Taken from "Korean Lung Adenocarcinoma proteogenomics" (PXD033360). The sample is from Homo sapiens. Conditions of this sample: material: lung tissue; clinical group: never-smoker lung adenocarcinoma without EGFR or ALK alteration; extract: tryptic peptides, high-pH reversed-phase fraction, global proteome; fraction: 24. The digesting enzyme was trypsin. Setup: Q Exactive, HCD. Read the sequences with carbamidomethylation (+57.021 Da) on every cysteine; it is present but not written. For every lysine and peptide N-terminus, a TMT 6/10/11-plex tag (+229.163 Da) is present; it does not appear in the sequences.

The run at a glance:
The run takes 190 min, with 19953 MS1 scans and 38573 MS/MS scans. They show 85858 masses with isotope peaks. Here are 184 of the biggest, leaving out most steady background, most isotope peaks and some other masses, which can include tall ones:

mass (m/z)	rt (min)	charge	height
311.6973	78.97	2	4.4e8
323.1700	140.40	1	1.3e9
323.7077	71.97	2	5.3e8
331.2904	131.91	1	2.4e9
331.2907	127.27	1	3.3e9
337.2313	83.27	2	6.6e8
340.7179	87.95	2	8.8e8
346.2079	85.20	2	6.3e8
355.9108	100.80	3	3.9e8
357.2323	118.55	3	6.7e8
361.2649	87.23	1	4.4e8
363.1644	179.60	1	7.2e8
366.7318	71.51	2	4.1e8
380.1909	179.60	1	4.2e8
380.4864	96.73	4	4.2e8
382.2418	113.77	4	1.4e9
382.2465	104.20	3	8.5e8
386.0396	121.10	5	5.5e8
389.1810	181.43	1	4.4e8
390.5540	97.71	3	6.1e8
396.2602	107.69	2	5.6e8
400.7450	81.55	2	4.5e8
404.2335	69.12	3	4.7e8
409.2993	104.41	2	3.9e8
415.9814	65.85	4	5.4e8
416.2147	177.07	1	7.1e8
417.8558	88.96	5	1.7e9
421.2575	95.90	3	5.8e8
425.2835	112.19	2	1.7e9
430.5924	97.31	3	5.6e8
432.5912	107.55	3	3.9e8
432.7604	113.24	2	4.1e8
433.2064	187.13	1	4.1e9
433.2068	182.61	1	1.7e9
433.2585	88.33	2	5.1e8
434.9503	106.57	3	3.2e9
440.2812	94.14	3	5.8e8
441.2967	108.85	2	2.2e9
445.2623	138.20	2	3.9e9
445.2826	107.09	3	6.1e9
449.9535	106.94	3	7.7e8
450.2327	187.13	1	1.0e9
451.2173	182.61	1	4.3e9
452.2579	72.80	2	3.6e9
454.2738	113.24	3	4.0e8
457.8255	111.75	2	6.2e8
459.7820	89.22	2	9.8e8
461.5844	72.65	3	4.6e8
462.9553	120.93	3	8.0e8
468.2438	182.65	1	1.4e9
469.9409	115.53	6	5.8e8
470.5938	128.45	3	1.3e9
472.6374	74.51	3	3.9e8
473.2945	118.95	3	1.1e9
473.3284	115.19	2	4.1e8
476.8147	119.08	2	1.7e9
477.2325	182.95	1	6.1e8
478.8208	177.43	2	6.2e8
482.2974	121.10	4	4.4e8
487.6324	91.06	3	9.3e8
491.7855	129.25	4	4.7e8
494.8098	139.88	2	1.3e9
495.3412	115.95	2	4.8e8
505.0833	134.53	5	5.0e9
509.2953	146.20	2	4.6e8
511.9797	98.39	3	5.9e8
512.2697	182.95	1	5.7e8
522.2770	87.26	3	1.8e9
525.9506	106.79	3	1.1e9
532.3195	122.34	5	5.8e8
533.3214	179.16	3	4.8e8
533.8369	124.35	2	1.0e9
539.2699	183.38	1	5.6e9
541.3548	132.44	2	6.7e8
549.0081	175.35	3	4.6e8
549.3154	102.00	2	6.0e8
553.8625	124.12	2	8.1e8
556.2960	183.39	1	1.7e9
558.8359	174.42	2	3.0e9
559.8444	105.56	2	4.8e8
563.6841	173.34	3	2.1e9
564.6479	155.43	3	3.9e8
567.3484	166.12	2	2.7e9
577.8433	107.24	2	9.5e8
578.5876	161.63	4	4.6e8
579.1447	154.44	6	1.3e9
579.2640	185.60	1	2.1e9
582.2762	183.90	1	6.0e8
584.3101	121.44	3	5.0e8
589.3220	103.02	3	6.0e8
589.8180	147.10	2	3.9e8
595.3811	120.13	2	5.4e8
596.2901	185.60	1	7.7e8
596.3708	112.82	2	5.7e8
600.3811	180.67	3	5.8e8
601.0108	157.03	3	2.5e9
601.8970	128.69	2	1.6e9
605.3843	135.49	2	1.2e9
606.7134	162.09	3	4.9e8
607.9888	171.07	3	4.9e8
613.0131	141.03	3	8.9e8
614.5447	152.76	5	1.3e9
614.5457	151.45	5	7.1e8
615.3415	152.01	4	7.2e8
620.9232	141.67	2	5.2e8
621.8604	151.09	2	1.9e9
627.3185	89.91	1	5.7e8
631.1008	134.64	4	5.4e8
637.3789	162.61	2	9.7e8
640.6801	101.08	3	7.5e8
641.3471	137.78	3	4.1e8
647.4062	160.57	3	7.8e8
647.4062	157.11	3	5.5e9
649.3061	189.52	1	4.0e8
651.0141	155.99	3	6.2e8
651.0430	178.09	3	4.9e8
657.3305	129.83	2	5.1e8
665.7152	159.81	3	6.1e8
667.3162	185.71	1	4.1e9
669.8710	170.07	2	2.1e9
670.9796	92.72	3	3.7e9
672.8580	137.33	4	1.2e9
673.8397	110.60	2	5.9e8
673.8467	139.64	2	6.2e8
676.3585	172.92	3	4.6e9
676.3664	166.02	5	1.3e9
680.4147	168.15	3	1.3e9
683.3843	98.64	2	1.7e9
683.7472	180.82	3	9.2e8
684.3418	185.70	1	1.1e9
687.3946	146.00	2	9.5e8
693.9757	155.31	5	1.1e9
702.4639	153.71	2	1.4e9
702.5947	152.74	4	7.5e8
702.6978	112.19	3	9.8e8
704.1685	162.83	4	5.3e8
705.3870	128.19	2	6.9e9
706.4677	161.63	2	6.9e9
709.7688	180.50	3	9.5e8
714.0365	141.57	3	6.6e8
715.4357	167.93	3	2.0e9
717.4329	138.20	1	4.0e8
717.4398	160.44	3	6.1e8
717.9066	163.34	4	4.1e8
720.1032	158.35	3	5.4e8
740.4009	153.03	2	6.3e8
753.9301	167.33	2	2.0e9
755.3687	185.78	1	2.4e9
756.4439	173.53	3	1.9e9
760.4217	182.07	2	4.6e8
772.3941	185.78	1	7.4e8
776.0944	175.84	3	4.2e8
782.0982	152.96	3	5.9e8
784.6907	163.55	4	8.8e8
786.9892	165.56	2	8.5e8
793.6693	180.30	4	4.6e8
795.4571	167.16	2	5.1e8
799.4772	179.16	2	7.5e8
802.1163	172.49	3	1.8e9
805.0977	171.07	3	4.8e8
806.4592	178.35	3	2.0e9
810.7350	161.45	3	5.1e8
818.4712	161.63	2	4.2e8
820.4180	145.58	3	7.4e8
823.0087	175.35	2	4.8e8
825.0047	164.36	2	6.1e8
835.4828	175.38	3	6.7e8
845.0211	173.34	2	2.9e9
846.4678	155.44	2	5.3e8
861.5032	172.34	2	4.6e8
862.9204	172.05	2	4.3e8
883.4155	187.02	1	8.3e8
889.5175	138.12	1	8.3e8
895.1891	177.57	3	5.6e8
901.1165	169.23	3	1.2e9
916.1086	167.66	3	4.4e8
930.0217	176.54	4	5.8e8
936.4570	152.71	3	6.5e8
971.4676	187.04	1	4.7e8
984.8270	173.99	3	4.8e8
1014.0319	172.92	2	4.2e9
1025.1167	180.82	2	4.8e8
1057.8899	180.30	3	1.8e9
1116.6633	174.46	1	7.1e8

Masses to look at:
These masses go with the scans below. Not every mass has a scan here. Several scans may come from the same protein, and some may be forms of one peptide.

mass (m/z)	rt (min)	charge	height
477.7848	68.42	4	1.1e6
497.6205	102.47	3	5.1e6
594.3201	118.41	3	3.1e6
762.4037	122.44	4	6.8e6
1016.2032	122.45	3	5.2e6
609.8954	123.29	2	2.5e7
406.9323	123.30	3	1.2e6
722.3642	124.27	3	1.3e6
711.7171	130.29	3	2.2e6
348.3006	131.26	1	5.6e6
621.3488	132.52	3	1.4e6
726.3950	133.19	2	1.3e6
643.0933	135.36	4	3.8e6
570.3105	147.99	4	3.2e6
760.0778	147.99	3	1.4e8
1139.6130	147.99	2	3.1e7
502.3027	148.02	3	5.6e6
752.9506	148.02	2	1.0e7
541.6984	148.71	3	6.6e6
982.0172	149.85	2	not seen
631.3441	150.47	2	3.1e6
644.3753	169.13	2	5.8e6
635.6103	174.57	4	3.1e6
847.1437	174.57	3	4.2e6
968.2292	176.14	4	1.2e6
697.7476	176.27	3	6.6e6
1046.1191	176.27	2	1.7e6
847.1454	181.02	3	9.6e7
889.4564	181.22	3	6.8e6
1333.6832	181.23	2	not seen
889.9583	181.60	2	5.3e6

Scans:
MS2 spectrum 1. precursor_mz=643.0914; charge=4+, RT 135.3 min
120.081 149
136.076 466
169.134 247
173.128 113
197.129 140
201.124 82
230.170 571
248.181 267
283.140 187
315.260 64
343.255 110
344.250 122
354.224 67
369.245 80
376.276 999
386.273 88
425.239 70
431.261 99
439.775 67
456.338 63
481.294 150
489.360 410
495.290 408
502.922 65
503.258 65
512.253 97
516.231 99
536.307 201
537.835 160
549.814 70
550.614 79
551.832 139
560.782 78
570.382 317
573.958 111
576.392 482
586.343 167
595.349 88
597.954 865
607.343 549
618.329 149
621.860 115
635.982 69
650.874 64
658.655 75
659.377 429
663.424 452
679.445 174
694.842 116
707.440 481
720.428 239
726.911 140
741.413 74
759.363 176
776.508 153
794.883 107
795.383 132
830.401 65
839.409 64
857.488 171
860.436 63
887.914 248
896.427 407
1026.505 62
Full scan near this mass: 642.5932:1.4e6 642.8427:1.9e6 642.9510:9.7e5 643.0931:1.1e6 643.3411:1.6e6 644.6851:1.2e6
Peptide: RPGCFLCREEAADLSSLK with an M+2 precursor
Est. probability: 90%
Annotation: 120.081 is imm. F, 230.170 is cleaved tag, 376.276 is y1, 386.273 is b1, 489.360 is y2, 512.253 is b10^3, 560.782 is b7^2, 576.392 is y3, 597.954 is b13^3, 663.424 is y4, 694.842 is b9-NH3^2, 759.363 is b10-NH3^2, 776.508 is y5, 794.883 is b11-NH3^2, 795.383 is b11-NH3^2 iso1, 887.914 is b13-NH3^2, 896.427 is b13^2

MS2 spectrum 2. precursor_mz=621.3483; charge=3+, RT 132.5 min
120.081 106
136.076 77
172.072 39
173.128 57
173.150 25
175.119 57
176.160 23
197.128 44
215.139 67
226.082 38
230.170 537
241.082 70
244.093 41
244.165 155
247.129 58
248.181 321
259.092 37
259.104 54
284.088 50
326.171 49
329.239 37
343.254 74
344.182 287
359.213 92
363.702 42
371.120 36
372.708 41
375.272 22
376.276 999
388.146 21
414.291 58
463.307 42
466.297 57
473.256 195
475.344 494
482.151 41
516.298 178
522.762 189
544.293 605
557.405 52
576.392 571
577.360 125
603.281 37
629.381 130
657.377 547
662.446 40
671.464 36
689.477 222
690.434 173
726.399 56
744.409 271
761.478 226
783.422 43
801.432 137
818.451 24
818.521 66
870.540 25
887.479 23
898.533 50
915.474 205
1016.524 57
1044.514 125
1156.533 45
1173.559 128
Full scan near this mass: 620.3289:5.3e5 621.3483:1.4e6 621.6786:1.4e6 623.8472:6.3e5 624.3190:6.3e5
Peptide: ENALSGNEELTVK
Est. probability: 99%
Annotation: 172.072 is int. GN, 197.128 is int. LT-H2O, 215.139 is int. LT, 226.082 is int. NE-H2O, 230.170 is cleaved tag, 241.082 is int. EE-H2O, 244.093 is int. NE, 259.092 is int. EE, 259.104 is int. SGN, 326.171 is int. ELT-H2O, 344.182 is int. ELT, 359.213 is b1, 376.276 is y1, 388.146 is int. SGNE, 473.256 is b2, 475.344 is y2, 516.298 is a3, 544.293 is b3, 576.392 is y3, 629.381 is a4, 657.377 is b4, 671.464 is y4-H2O, 689.477 is y4, 726.399 is b5-H2O, 744.409 is b5, 783.422 is b6-H2O, 801.432 is b6, 818.521 is y5, 887.479 is a7, 915.474 is b7, 1016.524 is a8, 1044.514 is b8, 1156.533 is b9-NH3, 1173.559 is b9

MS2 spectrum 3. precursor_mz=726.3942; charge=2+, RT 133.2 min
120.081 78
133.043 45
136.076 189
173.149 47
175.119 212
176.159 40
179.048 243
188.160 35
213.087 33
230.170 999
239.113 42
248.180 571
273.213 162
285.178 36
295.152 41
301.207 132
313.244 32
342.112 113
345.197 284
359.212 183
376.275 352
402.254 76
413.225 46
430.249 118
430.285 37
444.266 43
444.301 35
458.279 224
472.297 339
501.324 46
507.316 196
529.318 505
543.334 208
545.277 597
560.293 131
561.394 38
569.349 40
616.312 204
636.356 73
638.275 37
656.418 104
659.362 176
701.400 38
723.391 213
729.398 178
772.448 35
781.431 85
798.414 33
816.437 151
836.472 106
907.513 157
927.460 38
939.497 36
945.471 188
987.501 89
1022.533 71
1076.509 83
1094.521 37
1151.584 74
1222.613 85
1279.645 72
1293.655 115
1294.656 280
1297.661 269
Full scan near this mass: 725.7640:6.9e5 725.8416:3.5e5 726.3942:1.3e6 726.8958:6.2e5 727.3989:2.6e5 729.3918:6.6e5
Peptide: AEDALSEMK
Est. probability: 99%
Annotation: 230.170 is cleaved tag, 273.213 is a1, 301.207 is b1, 376.275 is y1, 402.254 is a2, 430.249 is b2, 507.316 is y2, 545.277 is b3, 616.312 is b4, 636.356 is y3, 701.400 is a5, 723.391 is y4, 729.398 is b5, 798.414 is b6-H2O, 816.437 is b6, 836.472 is y5, 907.513 is y6, 927.460 is b7-H2O, 945.471 is b7, 1022.533 is y7, 1076.509 is b8, 1151.584 is y8

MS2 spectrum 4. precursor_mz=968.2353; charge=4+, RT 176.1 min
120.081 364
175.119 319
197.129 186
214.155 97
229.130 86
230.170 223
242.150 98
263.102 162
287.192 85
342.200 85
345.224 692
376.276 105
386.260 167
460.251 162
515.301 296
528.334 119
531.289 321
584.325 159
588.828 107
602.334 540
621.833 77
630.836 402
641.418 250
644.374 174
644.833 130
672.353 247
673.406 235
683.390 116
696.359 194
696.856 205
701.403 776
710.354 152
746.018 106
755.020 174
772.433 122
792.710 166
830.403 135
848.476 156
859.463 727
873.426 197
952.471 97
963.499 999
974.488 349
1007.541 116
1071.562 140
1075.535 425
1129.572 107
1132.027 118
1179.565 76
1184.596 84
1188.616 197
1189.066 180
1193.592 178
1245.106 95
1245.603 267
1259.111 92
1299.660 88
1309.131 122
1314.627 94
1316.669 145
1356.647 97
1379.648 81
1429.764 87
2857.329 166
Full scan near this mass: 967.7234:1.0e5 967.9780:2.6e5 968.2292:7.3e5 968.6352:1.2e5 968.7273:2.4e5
Peptide: GVESVFDIM(+15.99)EMEDEERNALLQLTDSQIADVAR with an M+1 precursor
Est. probability: 80%
Runners-up: GVESVFDIMEM(+15.99)EDEERNALLQLTDSQIADVAR with an M+1 precursor (10%)
The fragments leave the site open.
Annotation, assuming the first: 120.081 is imm. F, 175.119 is y1, 214.155 is int. LQ-CO, 229.130 is y2-NH3, 230.170 is cleaved tag, 242.150 is int. LQ, 263.102 is int. FD, 287.192 is b1, 345.224 is y3, 386.260 is b2, 460.251 is y4, 515.301 is b3, 531.289 is y5, 584.325 is b4-H2O, 602.334 is b4, 644.374 is y6, 673.406 is a5, 683.390 is b5-H2O, 701.403 is b5, 772.433 is y7, 848.476 is b6, 859.463 is y8, 963.499 is b7, 974.488 is y9, 1071.562 is y19^2, 1075.535 is y10, 1184.596 is y21-H2O^2, 1188.616 is y11, 1193.592 is y21^2, 1259.111 is y22^2, 1299.660 is y12-NH3, 1314.627 is y23-H2O^2, 1316.669 is y12, 1429.764 is y13

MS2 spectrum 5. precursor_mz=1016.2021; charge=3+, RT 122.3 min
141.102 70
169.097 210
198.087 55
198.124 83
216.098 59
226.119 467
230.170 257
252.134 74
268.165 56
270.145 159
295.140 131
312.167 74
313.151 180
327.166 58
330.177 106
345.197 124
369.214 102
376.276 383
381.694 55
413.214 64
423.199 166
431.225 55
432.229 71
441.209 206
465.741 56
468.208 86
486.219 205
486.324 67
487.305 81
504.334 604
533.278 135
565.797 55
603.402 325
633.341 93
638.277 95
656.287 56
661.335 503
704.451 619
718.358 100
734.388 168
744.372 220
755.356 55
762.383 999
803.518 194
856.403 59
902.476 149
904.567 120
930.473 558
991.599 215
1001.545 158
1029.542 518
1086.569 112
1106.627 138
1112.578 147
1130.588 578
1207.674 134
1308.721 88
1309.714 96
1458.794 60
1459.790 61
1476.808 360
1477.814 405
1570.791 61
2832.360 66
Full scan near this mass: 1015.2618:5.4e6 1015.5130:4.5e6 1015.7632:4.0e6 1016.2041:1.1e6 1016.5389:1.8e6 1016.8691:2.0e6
Peptide: DSTQTPAVTPQSQPATTDSTVTVQK
Est. probability: 99%
Annotation: 141.102 is int. PA-CO, 169.097 is int. PA, 198.087 is int. QS-H2O, 198.124 is int. PQ-CO, 216.098 is int. QS, 226.119 is int. PQ, 230.170 is cleaved tag, 252.134 is int. TPA-H2O, 268.165 is int. PAV, 270.145 is int. TPA, 295.140 is int. PQS-H2O, 313.151 is int. PQS, 327.166 is int. QTP, 345.197 is b1, 369.214 is int. TPAV, 376.276 is y1, 432.229 is b2, 441.209 is int. PQSQ, 486.219 is int. PATTD, 486.324 is y2-H2O, 487.305 is y2-NH3, 504.334 is y2, 533.278 is b3, 603.402 is y3, 633.341 is a4, 661.335 is b4, 704.451 is y4, 734.388 is a5, 744.372 is b5-H2O, 762.383 is b5, 803.518 is y5, 902.476 is a7, 904.567 is y6, 930.473 is b7, 991.599 is y7, 1001.545 is a8, 1029.542 is b8, 1106.627 is y8, 1112.578 is b9-H2O, 1130.588 is b9, 1207.674 is y9, 1308.721 is y10, 1309.714 is y10 iso1, 1458.794 is y12-H2O, 1459.790 is y12-NH3, 1476.808 is y12, 1477.814 is y12 iso1, 1570.791 is b13

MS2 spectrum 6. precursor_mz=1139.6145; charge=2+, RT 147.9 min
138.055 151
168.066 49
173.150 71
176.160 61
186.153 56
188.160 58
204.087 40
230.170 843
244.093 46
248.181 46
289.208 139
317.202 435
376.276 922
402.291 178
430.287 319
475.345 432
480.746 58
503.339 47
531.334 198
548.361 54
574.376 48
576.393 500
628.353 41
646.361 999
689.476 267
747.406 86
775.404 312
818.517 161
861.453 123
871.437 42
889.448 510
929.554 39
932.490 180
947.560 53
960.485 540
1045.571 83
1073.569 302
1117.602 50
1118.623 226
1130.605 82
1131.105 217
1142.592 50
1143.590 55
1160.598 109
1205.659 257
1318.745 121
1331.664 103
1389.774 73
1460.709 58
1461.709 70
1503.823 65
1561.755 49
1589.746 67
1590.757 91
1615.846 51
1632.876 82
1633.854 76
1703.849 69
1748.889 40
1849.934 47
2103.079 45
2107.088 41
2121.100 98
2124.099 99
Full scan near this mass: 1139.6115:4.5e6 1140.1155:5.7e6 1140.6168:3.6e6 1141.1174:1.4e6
Compared with scan 2, the neutral mass is about 416.19 Da heavier. Recurring here: scan 2's y1, y2, y3, y4 and y5. Shifted by that mass: that scan's b1 to 775.404 (b5 here), b2 to 889.448 (b6 here), b3 to 960.485 (b7 here), b4 to 1073.569 (b8 here), b5 to 1160.598 (b9 here).
Peptide: SLTDENALSGNEELTVK
Est. probability: 99%
Annotation: 230.170 is cleaved tag, 244.093 is int. EN, 289.208 is a1, 317.202 is b1, 376.276 is y1, 402.291 is a2, 430.287 is b2, 475.345 is y2, 503.339 is a3, 531.334 is b3, 576.393 is y3, 628.353 is b4-H2O, 646.361 is b4, 689.476 is y4, 747.406 is a5, 775.404 is b5, 818.517 is y5, 861.453 is a6, 871.437 is b6-H2O, 889.448 is b6, 929.554 is y6-H2O, 932.490 is a7, 947.560 is y6, 960.485 is b7, 1045.571 is a8, 1073.569 is b8, 1118.623 is y8, 1130.605 is parent-H2O^2, 1131.105 is parent-NH3^2, 1142.592 is b9-H2O, 1143.590 is b9-H2O iso1, 1160.598 is b9, 1205.659 is y9, 1318.745 is y10, 1331.664 is b11, 1389.774 is y11, 1460.709 is b12, 1461.709 is b12 iso1, 1503.823 is y12, 1561.755 is a13, 1589.746 is b13, 1590.757 is b13 iso1, 1615.846 is y13-NH3, 1632.876 is y13

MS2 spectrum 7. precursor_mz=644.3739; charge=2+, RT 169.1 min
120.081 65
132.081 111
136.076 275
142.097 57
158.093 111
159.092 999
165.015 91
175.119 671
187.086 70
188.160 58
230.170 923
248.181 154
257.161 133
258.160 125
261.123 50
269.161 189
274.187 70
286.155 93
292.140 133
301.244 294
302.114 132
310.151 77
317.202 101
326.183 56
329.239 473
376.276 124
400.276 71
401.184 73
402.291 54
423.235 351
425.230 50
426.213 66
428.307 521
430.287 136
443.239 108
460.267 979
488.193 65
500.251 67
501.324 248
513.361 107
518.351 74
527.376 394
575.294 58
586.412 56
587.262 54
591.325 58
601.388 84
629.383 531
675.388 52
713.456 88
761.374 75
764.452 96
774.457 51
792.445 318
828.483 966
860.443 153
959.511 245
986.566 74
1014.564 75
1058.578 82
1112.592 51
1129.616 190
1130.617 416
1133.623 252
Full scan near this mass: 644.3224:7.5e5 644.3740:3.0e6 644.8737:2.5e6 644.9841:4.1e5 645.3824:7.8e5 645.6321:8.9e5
Peptide: VVVWDWVR
Est. probability: 99%
Annotation: 158.093 is y1-NH3, 159.092 is imm. W, 175.119 is y1, 230.170 is cleaved tag, 257.161 is y2-NH3, 258.160 is int. VW-CO, 274.187 is y2, 286.155 is int. VW, 301.244 is a1, 302.114 is int. WD, 329.239 is b1, 401.184 is int. VWD, 428.307 is b2, 443.239 is y3-NH3, 460.267 is y3, 488.193 is int. WDW, 500.251 is int. VVWD, 527.376 is b3, 575.294 is y4, 587.262 is int. VWDW, 713.456 is b4, 761.374 is y5, 828.483 is b5, 860.443 is y6, 959.511 is y7, 986.566 is a6, 1014.564 is b6

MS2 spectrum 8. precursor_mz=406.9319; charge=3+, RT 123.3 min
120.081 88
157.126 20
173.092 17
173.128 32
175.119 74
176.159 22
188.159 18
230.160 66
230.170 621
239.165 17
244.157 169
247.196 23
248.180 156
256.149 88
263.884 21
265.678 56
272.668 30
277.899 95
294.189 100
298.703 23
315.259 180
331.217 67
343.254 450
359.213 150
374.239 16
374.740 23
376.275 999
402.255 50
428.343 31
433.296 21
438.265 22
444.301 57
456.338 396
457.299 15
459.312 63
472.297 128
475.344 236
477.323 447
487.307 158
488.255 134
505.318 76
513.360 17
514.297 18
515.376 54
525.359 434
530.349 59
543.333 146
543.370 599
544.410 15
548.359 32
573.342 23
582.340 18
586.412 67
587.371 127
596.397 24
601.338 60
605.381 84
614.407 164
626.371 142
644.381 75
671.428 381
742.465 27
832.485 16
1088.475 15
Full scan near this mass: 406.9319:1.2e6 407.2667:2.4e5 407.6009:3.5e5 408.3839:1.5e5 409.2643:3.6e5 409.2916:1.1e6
Peptide: LLSAGATK
Est. probability: 99%
Annotation: 173.092 is int. AT, 230.160 is y2-H2O^2, 230.170 is cleaved tag, 239.165 is y2^2, 265.678 is y3-H2O^2, 294.189 is y4-H2O^2, 315.259 is a1, 343.254 is b1, 376.275 is y1, 428.343 is a2, 456.338 is b2, 459.312 is y2-H2O, 477.323 is y2, 515.376 is a3, 525.359 is b3-H2O, 530.349 is y3-H2O, 543.370 is b3, 548.359 is y3, 586.412 is a4, 587.371 is y4-H2O, 596.397 is b4-H2O, 605.381 is y4, 614.407 is b4, 671.428 is b5, 742.465 is b6

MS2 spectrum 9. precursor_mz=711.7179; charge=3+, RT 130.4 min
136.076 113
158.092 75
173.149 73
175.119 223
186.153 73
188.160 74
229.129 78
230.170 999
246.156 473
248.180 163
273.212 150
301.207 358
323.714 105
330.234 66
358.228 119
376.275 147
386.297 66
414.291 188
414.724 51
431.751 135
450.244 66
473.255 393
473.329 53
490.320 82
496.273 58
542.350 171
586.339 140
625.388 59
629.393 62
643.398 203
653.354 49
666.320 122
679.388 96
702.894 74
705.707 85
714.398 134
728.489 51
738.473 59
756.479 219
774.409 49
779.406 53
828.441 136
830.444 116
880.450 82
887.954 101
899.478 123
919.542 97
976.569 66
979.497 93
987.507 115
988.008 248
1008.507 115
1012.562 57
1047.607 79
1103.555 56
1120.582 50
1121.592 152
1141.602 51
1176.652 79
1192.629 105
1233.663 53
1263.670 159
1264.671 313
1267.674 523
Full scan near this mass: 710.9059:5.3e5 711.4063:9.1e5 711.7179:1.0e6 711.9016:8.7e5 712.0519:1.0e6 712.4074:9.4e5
Peptide: QDLQNALEESERNK with an M+1 precursor
Est. probability: 99%
Annotation: 230.170 is cleaved tag, 323.714 is y3^2, 330.234 is a1, 358.228 is b1, 376.275 is y1, 431.751 is y5^2, 473.255 is b2, 490.320 is y2, 496.273 is y6^2, 586.339 is b3, 629.393 is y3-NH3, 705.707 is parent-NH3^3, 714.398 is b4, 828.441 is b5, 830.444 is y12^2, 887.954 is y13^2, 899.478 is b6, 1012.562 is b7, 1103.555 is y7-NH3, 1120.582 is y7, 1121.592 is y7 iso1, 1141.602 is b8, 1233.663 is y8

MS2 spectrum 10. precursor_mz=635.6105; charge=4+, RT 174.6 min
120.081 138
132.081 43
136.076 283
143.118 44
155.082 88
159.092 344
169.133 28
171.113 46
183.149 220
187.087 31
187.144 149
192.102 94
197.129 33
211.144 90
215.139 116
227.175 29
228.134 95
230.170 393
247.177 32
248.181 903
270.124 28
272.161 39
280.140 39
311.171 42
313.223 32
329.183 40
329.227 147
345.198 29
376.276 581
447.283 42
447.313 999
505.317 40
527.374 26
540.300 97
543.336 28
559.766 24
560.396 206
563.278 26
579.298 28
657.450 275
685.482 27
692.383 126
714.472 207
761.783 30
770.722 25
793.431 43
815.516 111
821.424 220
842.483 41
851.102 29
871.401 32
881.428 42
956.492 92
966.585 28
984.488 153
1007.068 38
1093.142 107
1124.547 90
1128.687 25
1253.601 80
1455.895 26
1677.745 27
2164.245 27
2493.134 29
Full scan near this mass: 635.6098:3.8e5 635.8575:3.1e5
Peptide: ISFDEYWTLIGGITGPIAK
Est. probability: 99%
Annotation: 120.081 is imm. F, 136.076 is imm. Y, 143.118 is int. IG-CO, 155.082 is int. GP, 159.092 is imm. W, 171.113 is int. IG, 183.149 is int. PI-CO, 187.144 is int. TL-CO, 197.129 is int. TL-H2O, 211.144 is int. PI, 215.139 is int. TL, 227.175 is int. LI, 228.134 is int. IGG, 230.170 is cleaved tag, 272.161 is int. GIT, 329.183 is int. GGIT, 329.227 is y4^2, 376.276 is y1, 447.313 is y2, 560.396 is y3, 657.450 is y4, 692.383 is b4, 714.472 is y5, 793.431 is a5, 815.516 is y6, 821.424 is b5, 956.492 is a6, 984.488 is b6, 1253.601 is b8-H2O

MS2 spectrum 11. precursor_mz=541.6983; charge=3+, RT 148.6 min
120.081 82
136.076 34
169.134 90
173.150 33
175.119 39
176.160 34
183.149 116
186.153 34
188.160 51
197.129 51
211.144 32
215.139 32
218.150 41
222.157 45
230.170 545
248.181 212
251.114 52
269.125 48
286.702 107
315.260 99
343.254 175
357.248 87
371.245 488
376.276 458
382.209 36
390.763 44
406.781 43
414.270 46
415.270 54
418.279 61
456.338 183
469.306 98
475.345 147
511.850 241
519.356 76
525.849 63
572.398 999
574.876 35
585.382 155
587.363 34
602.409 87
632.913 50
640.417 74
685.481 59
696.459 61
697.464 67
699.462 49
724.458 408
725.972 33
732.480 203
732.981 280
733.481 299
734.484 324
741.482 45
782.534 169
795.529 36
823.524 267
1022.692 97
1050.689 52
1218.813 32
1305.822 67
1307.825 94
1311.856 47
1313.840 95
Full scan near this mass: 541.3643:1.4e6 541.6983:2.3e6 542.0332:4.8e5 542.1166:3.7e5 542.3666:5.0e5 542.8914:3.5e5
Peptide: LLERVPIPVK with an M+1 precursor
Est. probability: 99%
Annotation: 169.134 is int. VP-CO, 183.149 is int. PI-CO, 197.129 is int. VP, 211.144 is int. PI, 230.170 is cleaved tag, 286.702 is y3^2, 315.260 is a1, 343.254 is b1, 371.245 is b4^2, 376.276 is y1, 456.338 is b2, 469.306 is b6^2, 475.345 is y2, 519.356 is y7^2, 525.849 is b7^2, 572.398 is y3, 574.876 is y8-H2O^2, 585.382 is b3, 640.417 is y9^2, 685.481 is y4, 724.458 is b4-NH3, 741.482 is b4, 782.534 is y5, 823.524 is b5-NH3, 1022.692 is a7, 1050.689 is b7

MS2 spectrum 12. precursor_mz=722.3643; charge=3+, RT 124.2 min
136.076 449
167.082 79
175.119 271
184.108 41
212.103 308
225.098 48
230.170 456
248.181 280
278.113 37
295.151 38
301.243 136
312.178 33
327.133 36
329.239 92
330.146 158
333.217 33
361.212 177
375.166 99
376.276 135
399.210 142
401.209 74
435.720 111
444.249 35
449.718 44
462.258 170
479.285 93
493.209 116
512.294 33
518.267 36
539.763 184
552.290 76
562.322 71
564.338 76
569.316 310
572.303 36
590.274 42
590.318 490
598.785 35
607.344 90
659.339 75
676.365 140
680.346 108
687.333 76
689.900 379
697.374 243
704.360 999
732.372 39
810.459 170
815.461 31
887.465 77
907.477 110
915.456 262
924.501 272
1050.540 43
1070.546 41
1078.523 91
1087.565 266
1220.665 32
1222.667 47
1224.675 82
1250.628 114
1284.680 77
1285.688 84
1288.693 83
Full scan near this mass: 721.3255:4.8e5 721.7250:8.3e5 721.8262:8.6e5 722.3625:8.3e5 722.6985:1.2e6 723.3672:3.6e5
Peptide: MTQNPNYYNLQGISHR
Est. probability: 99%
Annotation: 136.076 is imm. Y, 175.119 is y1, 184.108 is int. NP-CO, 212.103 is int. NP, 225.098 is int. SH, 230.170 is cleaved tag, 278.113 is int. NY, 295.151 is y2-NH3, 312.178 is y2, 327.133 is int. YY, 333.217 is a1, 361.212 is b1, 375.166 is int. PNY, 399.210 is y3, 444.249 is b2-H2O, 462.258 is b2, 512.294 is y4, 552.290 is y5-NH3, 562.322 is a3, 569.316 is y5, 572.303 is b3-H2O, 590.318 is b3, 676.365 is a4, 680.346 is y6-NH3, 687.333 is b4-NH3, 697.374 is y6, 704.360 is b4, 810.459 is y7, 887.465 is a6, 907.477 is y8-NH3, 915.456 is b6, 924.501 is y8, 1070.546 is y9-NH3, 1078.523 is b7, 1087.565 is y9, 1250.628 is y10

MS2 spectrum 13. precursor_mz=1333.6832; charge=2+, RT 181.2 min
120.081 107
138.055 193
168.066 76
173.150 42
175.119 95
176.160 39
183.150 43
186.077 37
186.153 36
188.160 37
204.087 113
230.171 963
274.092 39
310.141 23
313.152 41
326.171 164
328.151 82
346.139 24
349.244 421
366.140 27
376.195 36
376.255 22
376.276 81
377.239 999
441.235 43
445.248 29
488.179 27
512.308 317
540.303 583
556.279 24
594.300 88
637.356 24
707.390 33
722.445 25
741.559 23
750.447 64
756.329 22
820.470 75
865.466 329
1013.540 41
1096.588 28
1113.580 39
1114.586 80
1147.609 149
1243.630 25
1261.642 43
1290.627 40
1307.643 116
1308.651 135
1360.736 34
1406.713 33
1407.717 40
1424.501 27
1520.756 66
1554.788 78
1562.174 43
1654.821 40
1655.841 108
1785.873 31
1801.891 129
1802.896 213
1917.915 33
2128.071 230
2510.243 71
Peptide: FYPLDFTFVCPTEIIAFSNR
Est. probability: 99%
Annotation: 120.081 is imm. F, 175.119 is y1, 230.171 is cleaved tag, 310.141 is int. PTE-H2O, 326.171 is int. PLD, 328.151 is int. PTE, 349.244 is a1, 376.195 is y3, 377.239 is b1, 441.235 is int. PTEI, 488.179 is int. CPTE, 512.308 is a2, 540.303 is b2, 594.300 is y5, 637.356 is b3, 707.390 is y6, 722.445 is a4, 750.447 is b4, 820.470 is y7, 865.466 is b5, 1113.580 is b7, 1147.609 is y10, 1290.627 is y11-NH3, 1307.643 is y11, 1308.651 is y11 iso1, 1406.713 is y12, 1407.717 is y12 iso1, 1654.821 is y14, 1801.891 is y15, 1802.896 is y15 iso1

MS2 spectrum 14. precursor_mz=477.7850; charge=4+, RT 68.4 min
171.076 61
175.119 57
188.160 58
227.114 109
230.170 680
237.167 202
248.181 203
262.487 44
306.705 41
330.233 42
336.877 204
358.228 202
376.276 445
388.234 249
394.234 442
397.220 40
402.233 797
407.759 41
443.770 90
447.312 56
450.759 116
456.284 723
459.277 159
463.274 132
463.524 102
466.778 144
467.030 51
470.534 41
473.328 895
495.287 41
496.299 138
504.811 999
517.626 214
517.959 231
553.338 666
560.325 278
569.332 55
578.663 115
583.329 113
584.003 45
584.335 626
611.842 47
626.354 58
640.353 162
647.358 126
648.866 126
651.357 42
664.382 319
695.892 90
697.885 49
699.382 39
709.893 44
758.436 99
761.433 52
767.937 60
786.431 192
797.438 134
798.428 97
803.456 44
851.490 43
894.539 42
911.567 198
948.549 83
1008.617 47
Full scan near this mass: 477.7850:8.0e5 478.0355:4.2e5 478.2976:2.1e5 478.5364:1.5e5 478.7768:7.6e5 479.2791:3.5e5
Peptide: QTTSRPPPAGGRPK
Est. probability: 99%
Annotation: 230.170 is cleaved tag, 237.167 is y2^2, 306.705 is y3-NH3^2, 330.233 is a1, 336.877 is y8^3, 358.228 is b1, 376.276 is y1, 402.233 is b5^2, 407.759 is y6^2, 450.759 is b6^2, 456.284 is y7^2, 459.277 is b2, 473.328 is y2, 496.299 is y8-NH3^2, 504.811 is y8^2, 553.338 is y9^2, 560.325 is b3, 583.329 is b9^2, 611.842 is b10^2, 640.353 is b11^2, 647.358 is b4, 709.893 is b12-NH3^2, 786.431 is b5-NH3, 803.456 is b5, 894.539 is y7-NH3, 911.567 is y7, 1008.617 is y8

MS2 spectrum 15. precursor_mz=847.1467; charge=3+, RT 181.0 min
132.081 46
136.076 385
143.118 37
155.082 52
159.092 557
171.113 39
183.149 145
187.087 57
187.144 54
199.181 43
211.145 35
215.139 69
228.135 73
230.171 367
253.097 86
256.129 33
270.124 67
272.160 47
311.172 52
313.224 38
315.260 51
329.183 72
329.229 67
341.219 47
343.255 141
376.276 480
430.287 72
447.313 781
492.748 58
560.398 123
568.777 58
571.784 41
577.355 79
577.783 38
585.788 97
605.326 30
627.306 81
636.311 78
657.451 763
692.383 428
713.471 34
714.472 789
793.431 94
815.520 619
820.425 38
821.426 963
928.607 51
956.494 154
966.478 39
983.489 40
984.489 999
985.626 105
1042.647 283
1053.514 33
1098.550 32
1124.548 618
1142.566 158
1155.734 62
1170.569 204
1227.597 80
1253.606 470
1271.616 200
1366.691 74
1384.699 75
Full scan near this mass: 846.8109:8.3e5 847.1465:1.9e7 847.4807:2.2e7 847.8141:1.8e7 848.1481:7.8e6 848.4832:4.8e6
Same neutral mass as scan 10, at another charge, but 6 min later. Shared peaks include scan 10's b6, y1, y2, y3, y4, y4^2, y5 and y6.
Peptide: ISFDEYWTLIGGITGPIAK
Est. probability: 99%
Annotation: 136.076 is imm. Y, 143.118 is int. IG-CO, 155.082 is int. GP, 159.092 is imm. W, 171.113 is int. IG, 183.149 is int. PI-CO, 187.144 is int. TL-CO, 211.145 is int. PI, 215.139 is int. TL, 228.135 is int. IGG, 230.171 is cleaved tag, 256.129 is int. TGP, 272.160 is int. GIT, 315.260 is a1, 329.183 is int. GGIT, 329.229 is y4^2, 341.219 is int. LIGG, 343.255 is b1, 376.276 is y1, 430.287 is b2, 447.313 is y2, 560.398 is y3, 577.355 is b3, 657.451 is y4, 692.383 is b4, 714.472 is y5, 793.431 is a5, 815.520 is y6, 821.426 is b5, 928.607 is y7, 956.494 is a6, 966.478 is b6-H2O, 984.489 is b6, 985.626 is y8, 1042.647 is y9, 1142.566 is a7, 1155.734 is y10, 1170.569 is b7, 1253.606 is b8-H2O, 1271.616 is b8, 1366.691 is b9-H2O, 1384.699 is b9

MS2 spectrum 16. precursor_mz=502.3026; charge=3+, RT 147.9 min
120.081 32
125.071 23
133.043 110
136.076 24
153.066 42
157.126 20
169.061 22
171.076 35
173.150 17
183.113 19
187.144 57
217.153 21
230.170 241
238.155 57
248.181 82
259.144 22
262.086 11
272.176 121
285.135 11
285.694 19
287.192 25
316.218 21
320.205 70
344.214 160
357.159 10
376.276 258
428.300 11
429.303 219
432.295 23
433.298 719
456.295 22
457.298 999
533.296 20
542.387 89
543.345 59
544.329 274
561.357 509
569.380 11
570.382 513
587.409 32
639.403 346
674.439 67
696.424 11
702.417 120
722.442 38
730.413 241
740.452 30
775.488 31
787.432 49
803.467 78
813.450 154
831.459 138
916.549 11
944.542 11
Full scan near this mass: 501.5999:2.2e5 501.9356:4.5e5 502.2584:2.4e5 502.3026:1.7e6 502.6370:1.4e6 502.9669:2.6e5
Peptide: GGLLCTLQGK
Est. probability: 99%
Annotation: 133.043 is imm. C(cam), 217.153 is y2^2, 230.170 is cleaved tag, 262.086 is int. CT, 287.192 is b1, 316.218 is a2, 344.214 is b2, 376.276 is y1, 429.303 is a3, 433.298 is y2, 457.298 is b3, 542.387 is a4, 543.345 is y3-H2O, 544.329 is y3-NH3, 561.357 is y3, 570.382 is b4, 674.439 is y4, 702.417 is a5, 730.413 is b5, 775.488 is y5, 803.467 is a6, 813.450 is b6-H2O, 831.459 is b6, 916.549 is a7, 944.542 is b7

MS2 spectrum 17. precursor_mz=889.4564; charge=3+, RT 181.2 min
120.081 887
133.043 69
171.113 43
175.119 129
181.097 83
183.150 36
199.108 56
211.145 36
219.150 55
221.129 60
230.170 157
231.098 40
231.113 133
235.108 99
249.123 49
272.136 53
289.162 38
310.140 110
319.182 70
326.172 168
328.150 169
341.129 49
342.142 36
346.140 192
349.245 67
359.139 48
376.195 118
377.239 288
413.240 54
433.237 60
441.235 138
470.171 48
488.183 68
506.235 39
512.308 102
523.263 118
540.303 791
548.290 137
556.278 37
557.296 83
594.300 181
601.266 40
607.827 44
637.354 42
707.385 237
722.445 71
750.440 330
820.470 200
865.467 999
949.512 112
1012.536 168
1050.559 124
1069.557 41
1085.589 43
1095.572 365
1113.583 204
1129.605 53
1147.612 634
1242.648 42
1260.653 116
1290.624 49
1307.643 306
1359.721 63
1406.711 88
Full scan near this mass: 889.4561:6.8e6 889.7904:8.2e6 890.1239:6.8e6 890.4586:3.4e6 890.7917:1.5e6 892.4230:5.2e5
The same neutral mass as scan 13, at another charge and at about the same time. The peaks in common include scan 13's y1, y3, y5, y6, y7, y10, y11 and y12.
Peptide: FYPLDFTFVCPTEIIAFSNR
Est. probability: 99%
Annotation: 120.081 is imm. F, 133.043 is imm. C(cam), 171.113 is int. PT-CO, 175.119 is y1, 181.097 is int. PT-H2O, 183.150 is int. PL-CO, 199.108 is int. PT, 211.145 is int. PL, 221.129 is int. FT-CO, 230.170 is cleaved tag, 231.098 is int. TE, 231.113 is int. FT-H2O, 235.108 is int. FS, 249.123 is int. FT, 272.136 is y2-NH3, 289.162 is y2, 310.140 is int. PTE-H2O, 326.172 is int. PLD, 328.150 is int. PTE, 341.129 is int. CPT-H2O, 349.245 is a1, 359.139 is int. CPT, 376.195 is y3, 377.239 is b1, 441.235 is int. PTEI, 488.183 is int. CPTE, 506.235 is y4-NH3, 512.308 is a2, 523.263 is y4, 540.303 is b2, 594.300 is y5, 637.354 is b3, 707.385 is y6, 722.445 is a4, 750.440 is b4, 820.470 is y7, 865.467 is b5, 949.512 is y8, 1012.536 is b6, 1050.559 is y9, 1085.589 is a7, 1095.572 is b7-H2O, 1113.583 is b7, 1129.605 is y10-H2O, 1147.612 is y10, 1242.648 is b8-H2O, 1260.653 is b8, 1290.624 is y11-NH3, 1307.643 is y11, 1359.721 is b9, 1406.711 is y12

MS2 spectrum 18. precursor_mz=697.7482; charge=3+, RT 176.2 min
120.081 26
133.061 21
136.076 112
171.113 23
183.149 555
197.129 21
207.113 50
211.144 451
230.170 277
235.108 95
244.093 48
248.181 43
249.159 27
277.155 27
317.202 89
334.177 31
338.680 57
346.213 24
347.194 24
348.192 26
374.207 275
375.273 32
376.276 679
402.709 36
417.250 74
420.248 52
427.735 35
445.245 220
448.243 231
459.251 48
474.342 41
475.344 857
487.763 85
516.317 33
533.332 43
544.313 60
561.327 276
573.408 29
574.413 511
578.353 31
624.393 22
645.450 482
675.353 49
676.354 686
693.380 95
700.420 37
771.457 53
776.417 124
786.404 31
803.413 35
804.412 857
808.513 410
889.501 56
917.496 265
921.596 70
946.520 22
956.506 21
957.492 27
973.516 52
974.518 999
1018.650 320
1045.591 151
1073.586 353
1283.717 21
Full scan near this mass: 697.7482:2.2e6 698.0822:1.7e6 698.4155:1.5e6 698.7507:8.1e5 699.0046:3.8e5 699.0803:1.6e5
Peptide: SMLDQLGVPLYAVVK
Est. probability: 99%
Annotation: 136.076 is imm. Y, 171.113 is int. LG, 183.149 is int. PL-CO, 197.129 is int. VP, 207.113 is int. YA-CO, 211.144 is int. PL, 230.170 is cleaved tag, 235.108 is int. YA, 244.093 is int. DQ, 249.159 is int. LY-CO, 277.155 is int. LY, 317.202 is b1, 334.177 is int. YAV, 348.192 is int. LYA, 374.207 is int. PLY, 376.276 is y1, 420.248 is a2, 445.245 is int. PLYA, 448.243 is b2, 475.344 is y2, 533.332 is a3, 544.313 is int. PLYAV, 561.327 is b3, 574.413 is y3, 645.450 is y4, 676.354 is b4, 776.417 is a5, 786.404 is b5-H2O, 804.412 is b5, 808.513 is y5, 889.501 is a6, 917.496 is b6, 921.596 is y6, 946.520 is a7, 956.506 is b7-H2O, 957.492 is b7-NH3, 974.518 is b7, 1018.650 is y7, 1045.591 is a8, 1073.586 is b8, 1283.717 is b10

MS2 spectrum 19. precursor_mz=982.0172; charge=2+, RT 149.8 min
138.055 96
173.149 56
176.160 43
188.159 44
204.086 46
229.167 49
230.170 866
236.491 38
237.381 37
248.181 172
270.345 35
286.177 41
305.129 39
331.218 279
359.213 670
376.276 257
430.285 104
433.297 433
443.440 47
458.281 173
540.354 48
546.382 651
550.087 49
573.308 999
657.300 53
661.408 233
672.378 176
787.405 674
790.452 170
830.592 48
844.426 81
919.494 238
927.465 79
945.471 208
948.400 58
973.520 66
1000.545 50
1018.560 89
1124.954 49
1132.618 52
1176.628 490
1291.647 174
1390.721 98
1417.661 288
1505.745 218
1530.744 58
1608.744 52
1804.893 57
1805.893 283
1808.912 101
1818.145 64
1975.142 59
Peptide: EVDVDGTVEEDLGK
Est. probability: 99%
Annotation: 230.170 is cleaved tag, 331.218 is a1, 359.213 is b1, 376.276 is y1, 430.285 is a2, 433.297 is y2, 458.281 is b2, 546.382 is y3, 573.308 is b3, 661.408 is y4, 672.378 is b4, 787.405 is b5, 790.452 is y5, 844.426 is b6, 919.494 is y6, 927.465 is b7-H2O, 945.471 is b7, 1000.545 is y7-H2O, 1018.560 is y7, 1176.628 is y9, 1291.647 is y10, 1390.721 is y11, 1417.661 is b11, 1505.745 is y12, 1530.744 is b12

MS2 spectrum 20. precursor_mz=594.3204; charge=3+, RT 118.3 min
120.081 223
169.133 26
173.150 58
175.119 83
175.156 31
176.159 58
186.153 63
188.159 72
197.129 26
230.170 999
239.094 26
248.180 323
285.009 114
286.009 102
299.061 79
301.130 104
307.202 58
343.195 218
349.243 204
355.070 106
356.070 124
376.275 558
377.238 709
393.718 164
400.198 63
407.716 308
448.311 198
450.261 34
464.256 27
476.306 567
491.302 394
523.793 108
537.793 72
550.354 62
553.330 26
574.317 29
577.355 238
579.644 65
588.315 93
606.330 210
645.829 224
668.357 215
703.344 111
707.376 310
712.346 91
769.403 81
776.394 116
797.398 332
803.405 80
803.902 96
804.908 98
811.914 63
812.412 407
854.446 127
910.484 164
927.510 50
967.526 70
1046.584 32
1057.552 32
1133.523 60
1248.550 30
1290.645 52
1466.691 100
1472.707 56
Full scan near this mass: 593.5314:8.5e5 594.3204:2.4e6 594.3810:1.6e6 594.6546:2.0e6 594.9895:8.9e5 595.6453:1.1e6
Peptide: PSRDELFTDDK
Est. probability: 99%
Annotation: 120.081 is imm. F, 230.170 is cleaved tag, 343.195 is b4^2, 376.275 is y1, 407.716 is b5^2, 464.256 is b6^2, 491.302 is y2, 537.793 is b7^2, 553.330 is b3-NH3, 588.315 is b8^2, 606.330 is y3, 645.829 is b9^2, 668.357 is b4-NH3, 703.344 is b10^2, 707.376 is y4, 797.398 is b5-NH3, 854.446 is y5, 910.484 is b6-NH3, 927.510 is b6, 967.526 is y6, 1057.552 is b7-NH3, 1290.645 is b9

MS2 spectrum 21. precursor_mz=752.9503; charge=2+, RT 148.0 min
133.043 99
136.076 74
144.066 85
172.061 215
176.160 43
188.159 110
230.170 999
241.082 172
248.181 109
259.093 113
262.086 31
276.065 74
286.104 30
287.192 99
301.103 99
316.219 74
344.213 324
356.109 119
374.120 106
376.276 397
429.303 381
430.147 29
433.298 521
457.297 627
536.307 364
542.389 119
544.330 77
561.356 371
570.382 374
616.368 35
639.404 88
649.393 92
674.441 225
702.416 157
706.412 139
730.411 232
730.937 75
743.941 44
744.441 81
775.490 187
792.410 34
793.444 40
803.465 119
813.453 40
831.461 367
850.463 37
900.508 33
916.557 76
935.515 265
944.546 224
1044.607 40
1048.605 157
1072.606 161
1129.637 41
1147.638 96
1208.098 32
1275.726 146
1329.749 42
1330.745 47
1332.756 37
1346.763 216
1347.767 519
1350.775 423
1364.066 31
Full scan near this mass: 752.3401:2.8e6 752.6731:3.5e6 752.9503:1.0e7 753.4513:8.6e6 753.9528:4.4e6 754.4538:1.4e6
Same neutral mass as scan 16, at another charge and at about the same time. Recurring here: that scan's b5, b6, b7, y1, y2, y3, y4 and y5.
Peptide: GGLLCTLQGK
Est. probability: 99%
Annotation: 133.043 is imm. C(cam), 230.170 is cleaved tag, 262.086 is int. CT, 287.192 is b1, 316.219 is a2, 344.213 is b2, 376.276 is y1, 429.303 is a3, 433.298 is y2, 457.297 is b3, 542.389 is a4, 544.330 is y3-NH3, 561.356 is y3, 570.382 is b4, 674.441 is y4, 702.416 is a5, 730.411 is b5, 743.941 is parent-H2O^2, 744.441 is parent-NH3^2, 775.490 is y5, 803.465 is a6, 813.453 is b6-H2O, 831.461 is b6, 935.515 is y6, 944.546 is b7, 1044.607 is a8, 1048.605 is y7, 1072.606 is b8

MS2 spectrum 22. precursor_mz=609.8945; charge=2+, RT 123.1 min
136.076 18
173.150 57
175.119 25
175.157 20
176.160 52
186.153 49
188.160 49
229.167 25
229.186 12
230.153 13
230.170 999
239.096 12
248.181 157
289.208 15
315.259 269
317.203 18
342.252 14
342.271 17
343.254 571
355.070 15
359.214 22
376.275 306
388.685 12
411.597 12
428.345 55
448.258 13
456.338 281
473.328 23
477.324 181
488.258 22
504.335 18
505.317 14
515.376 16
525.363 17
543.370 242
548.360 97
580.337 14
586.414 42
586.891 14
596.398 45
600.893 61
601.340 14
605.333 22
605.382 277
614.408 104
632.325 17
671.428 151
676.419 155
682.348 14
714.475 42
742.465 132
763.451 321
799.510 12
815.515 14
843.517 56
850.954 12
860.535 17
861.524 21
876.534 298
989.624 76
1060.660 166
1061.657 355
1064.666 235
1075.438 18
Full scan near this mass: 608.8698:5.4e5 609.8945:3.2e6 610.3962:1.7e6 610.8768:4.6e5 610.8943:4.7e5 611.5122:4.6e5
Same neutral mass as scan 8, at another charge and at about the same time. Shared peaks include scan 8's b3, b4, b5, b6, y1, y2, y3 and y4.
Peptide: LLSAGATK
Est. probability: 99%
Annotation: 230.170 is cleaved tag, 315.259 is a1, 343.254 is b1, 376.275 is y1, 428.345 is a2, 456.338 is b2, 477.324 is y2, 515.376 is a3, 525.363 is b3-H2O, 543.370 is b3, 548.360 is y3, 586.414 is a4, 596.398 is b4-H2O, 600.893 is parent-H2O^2, 605.382 is y4, 614.408 is b4, 671.428 is b5, 676.419 is y5, 714.475 is a6, 742.465 is b6, 763.451 is y6, 815.515 is a7, 843.517 is b7, 876.534 is y7

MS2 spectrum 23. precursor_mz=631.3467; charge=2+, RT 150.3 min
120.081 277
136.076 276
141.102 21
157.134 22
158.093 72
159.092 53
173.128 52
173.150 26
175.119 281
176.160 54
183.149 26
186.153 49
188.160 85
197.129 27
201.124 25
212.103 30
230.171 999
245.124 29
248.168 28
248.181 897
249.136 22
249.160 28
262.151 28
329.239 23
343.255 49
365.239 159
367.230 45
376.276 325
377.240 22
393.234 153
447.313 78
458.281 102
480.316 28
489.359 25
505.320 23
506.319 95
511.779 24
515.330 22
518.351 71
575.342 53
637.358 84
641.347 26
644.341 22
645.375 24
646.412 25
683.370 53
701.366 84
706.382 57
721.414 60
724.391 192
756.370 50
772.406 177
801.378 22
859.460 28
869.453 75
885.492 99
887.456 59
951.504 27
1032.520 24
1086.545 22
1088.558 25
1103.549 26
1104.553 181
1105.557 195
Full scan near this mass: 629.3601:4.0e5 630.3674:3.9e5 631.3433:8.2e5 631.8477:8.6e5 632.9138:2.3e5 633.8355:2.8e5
Peptide: YIMSYISR
Est. probability: 99%
Annotation: 136.076 is imm. Y, 158.093 is y1-NH3, 175.119 is y1, 230.171 is cleaved tag, 245.124 is y2-NH3, 262.151 is y2, 365.239 is a1, 393.234 is b1, 506.319 is b2, 637.358 is b3, 706.382 is b4-H2O, 724.391 is b4, 756.370 is y6, 859.460 is a5, 869.453 is y7, 887.456 is b5
Probably mixed in: DEAVGALHLIQAAK, charge 3, m/z 632.04; its peaks: 376.276 is y1, 447.313 is y2, 518.351 is y3, 646.412 is y4, 701.366 is b5, 772.406 is b6, 885.492 is b7

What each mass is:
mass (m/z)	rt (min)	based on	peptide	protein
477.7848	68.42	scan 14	QTTSRPPPAGGRPK	MYO1E
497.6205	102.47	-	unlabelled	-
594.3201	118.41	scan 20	PSRDELFTDDK	CPT2
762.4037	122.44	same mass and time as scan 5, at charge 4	DSTQTPAVTPQSQPATTDSTVTVQK	CPT2
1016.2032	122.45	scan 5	DSTQTPAVTPQSQPATTDSTVTVQK	CPT2
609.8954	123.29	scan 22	LLSAGATK	PRPS2
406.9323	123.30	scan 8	LLSAGATK	PRPS2
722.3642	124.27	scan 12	MTQNPNYYNLQGISHR	SNRNP200
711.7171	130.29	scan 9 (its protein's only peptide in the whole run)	QDLQNALEESERNK with an M+1 precursor	RAI14 (rests on one peptide)
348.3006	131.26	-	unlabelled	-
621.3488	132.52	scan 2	ENALSGNEELTVK	HSP90B1
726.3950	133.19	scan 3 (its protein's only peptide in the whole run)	AEDALSEMK	RAI14 (rests on one peptide)
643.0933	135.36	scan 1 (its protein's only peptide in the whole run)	RPGCFLCREEAADLSSLK with an M+2 precursor	PRXL2A (rests on one peptide)
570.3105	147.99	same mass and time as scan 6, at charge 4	SLTDENALSGNEELTVK	HSP90B1
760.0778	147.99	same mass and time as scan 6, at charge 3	SLTDENALSGNEELTVK	HSP90B1
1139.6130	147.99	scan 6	SLTDENALSGNEELTVK	HSP90B1
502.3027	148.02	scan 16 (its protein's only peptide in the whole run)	GGLLCTLQGK	GPAA1 (rests on one peptide)
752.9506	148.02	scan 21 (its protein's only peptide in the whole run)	GGLLCTLQGK	GPAA1 (rests on one peptide)
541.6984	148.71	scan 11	LLERVPIPVK with an M+1 precursor	SNRNP200
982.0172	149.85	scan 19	EVDVDGTVEEDLGK	HSP90B1
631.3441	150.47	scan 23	YIMSYISR	MYO1E
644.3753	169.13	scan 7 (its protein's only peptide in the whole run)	VVVWDWVR	DCAF8 (rests on one peptide)
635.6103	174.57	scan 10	ISFDEYWTLIGGITGPIAK	S100A16
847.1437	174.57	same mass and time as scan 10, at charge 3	ISFDEYWTLIGGITGPIAK	S100A16
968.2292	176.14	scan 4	GVESVFDIM(+15.99)EMEDEERNALLQLTDSQIADVAR with an M+1 precursor (site uncertain)	SNRNP200
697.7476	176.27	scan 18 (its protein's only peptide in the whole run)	SMLDQLGVPLYAVVK	PRXL2A (rests on one peptide)
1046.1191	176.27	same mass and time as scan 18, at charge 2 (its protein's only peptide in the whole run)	SMLDQLGVPLYAVVK	PRXL2A (rests on one peptide)
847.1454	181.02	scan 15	ISFDEYWTLIGGITGPIAK	S100A16
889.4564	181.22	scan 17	FYPLDFTFVCPTEIIAFSNR	PRDX2
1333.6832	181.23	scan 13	FYPLDFTFVCPTEIIAFSNR	PRDX2
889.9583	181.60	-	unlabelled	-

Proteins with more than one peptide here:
- Scans 1 and 18: 2 peptides of Peroxiredoxin-like 2A (PRXL2A, Q9BRX8). These scans cover residues 82-114 of its 229 residues.
- Scans 2, 6 and 19: 3 peptides of Endoplasmin (HSP90B1, P14625). These scans cover residues 24-37 and 119-135 of its 803 residues.
- Scans 3 and 9: 2 peptides of Ankycorbin (RAI14, Q9P0K7). These scans cover residues 537-550 and 695-703 of its 980 residues.
- Scans 4, 11 and 12: 3 peptides of U5 small nuclear ribonucleoprotein 200 kDa helicase (SNRNP200, O75643). These scans cover residues 1040-1049, 1764-1779 and 1978-2009 of its 2136 residues.
- Scans 5 and 20: 2 peptides of Carnitine O-palmitoyltransferase 2, mitochondrial (CPT2, P23786). These scans cover residues 229-239 and 390-414 of its 658 residues.
- Scans 14 and 23: 2 peptides of Unconventional myosin-Ie (MYO1E, Q12965). These scans cover residues 124-131 and 1031-1044 of its 1108 residues.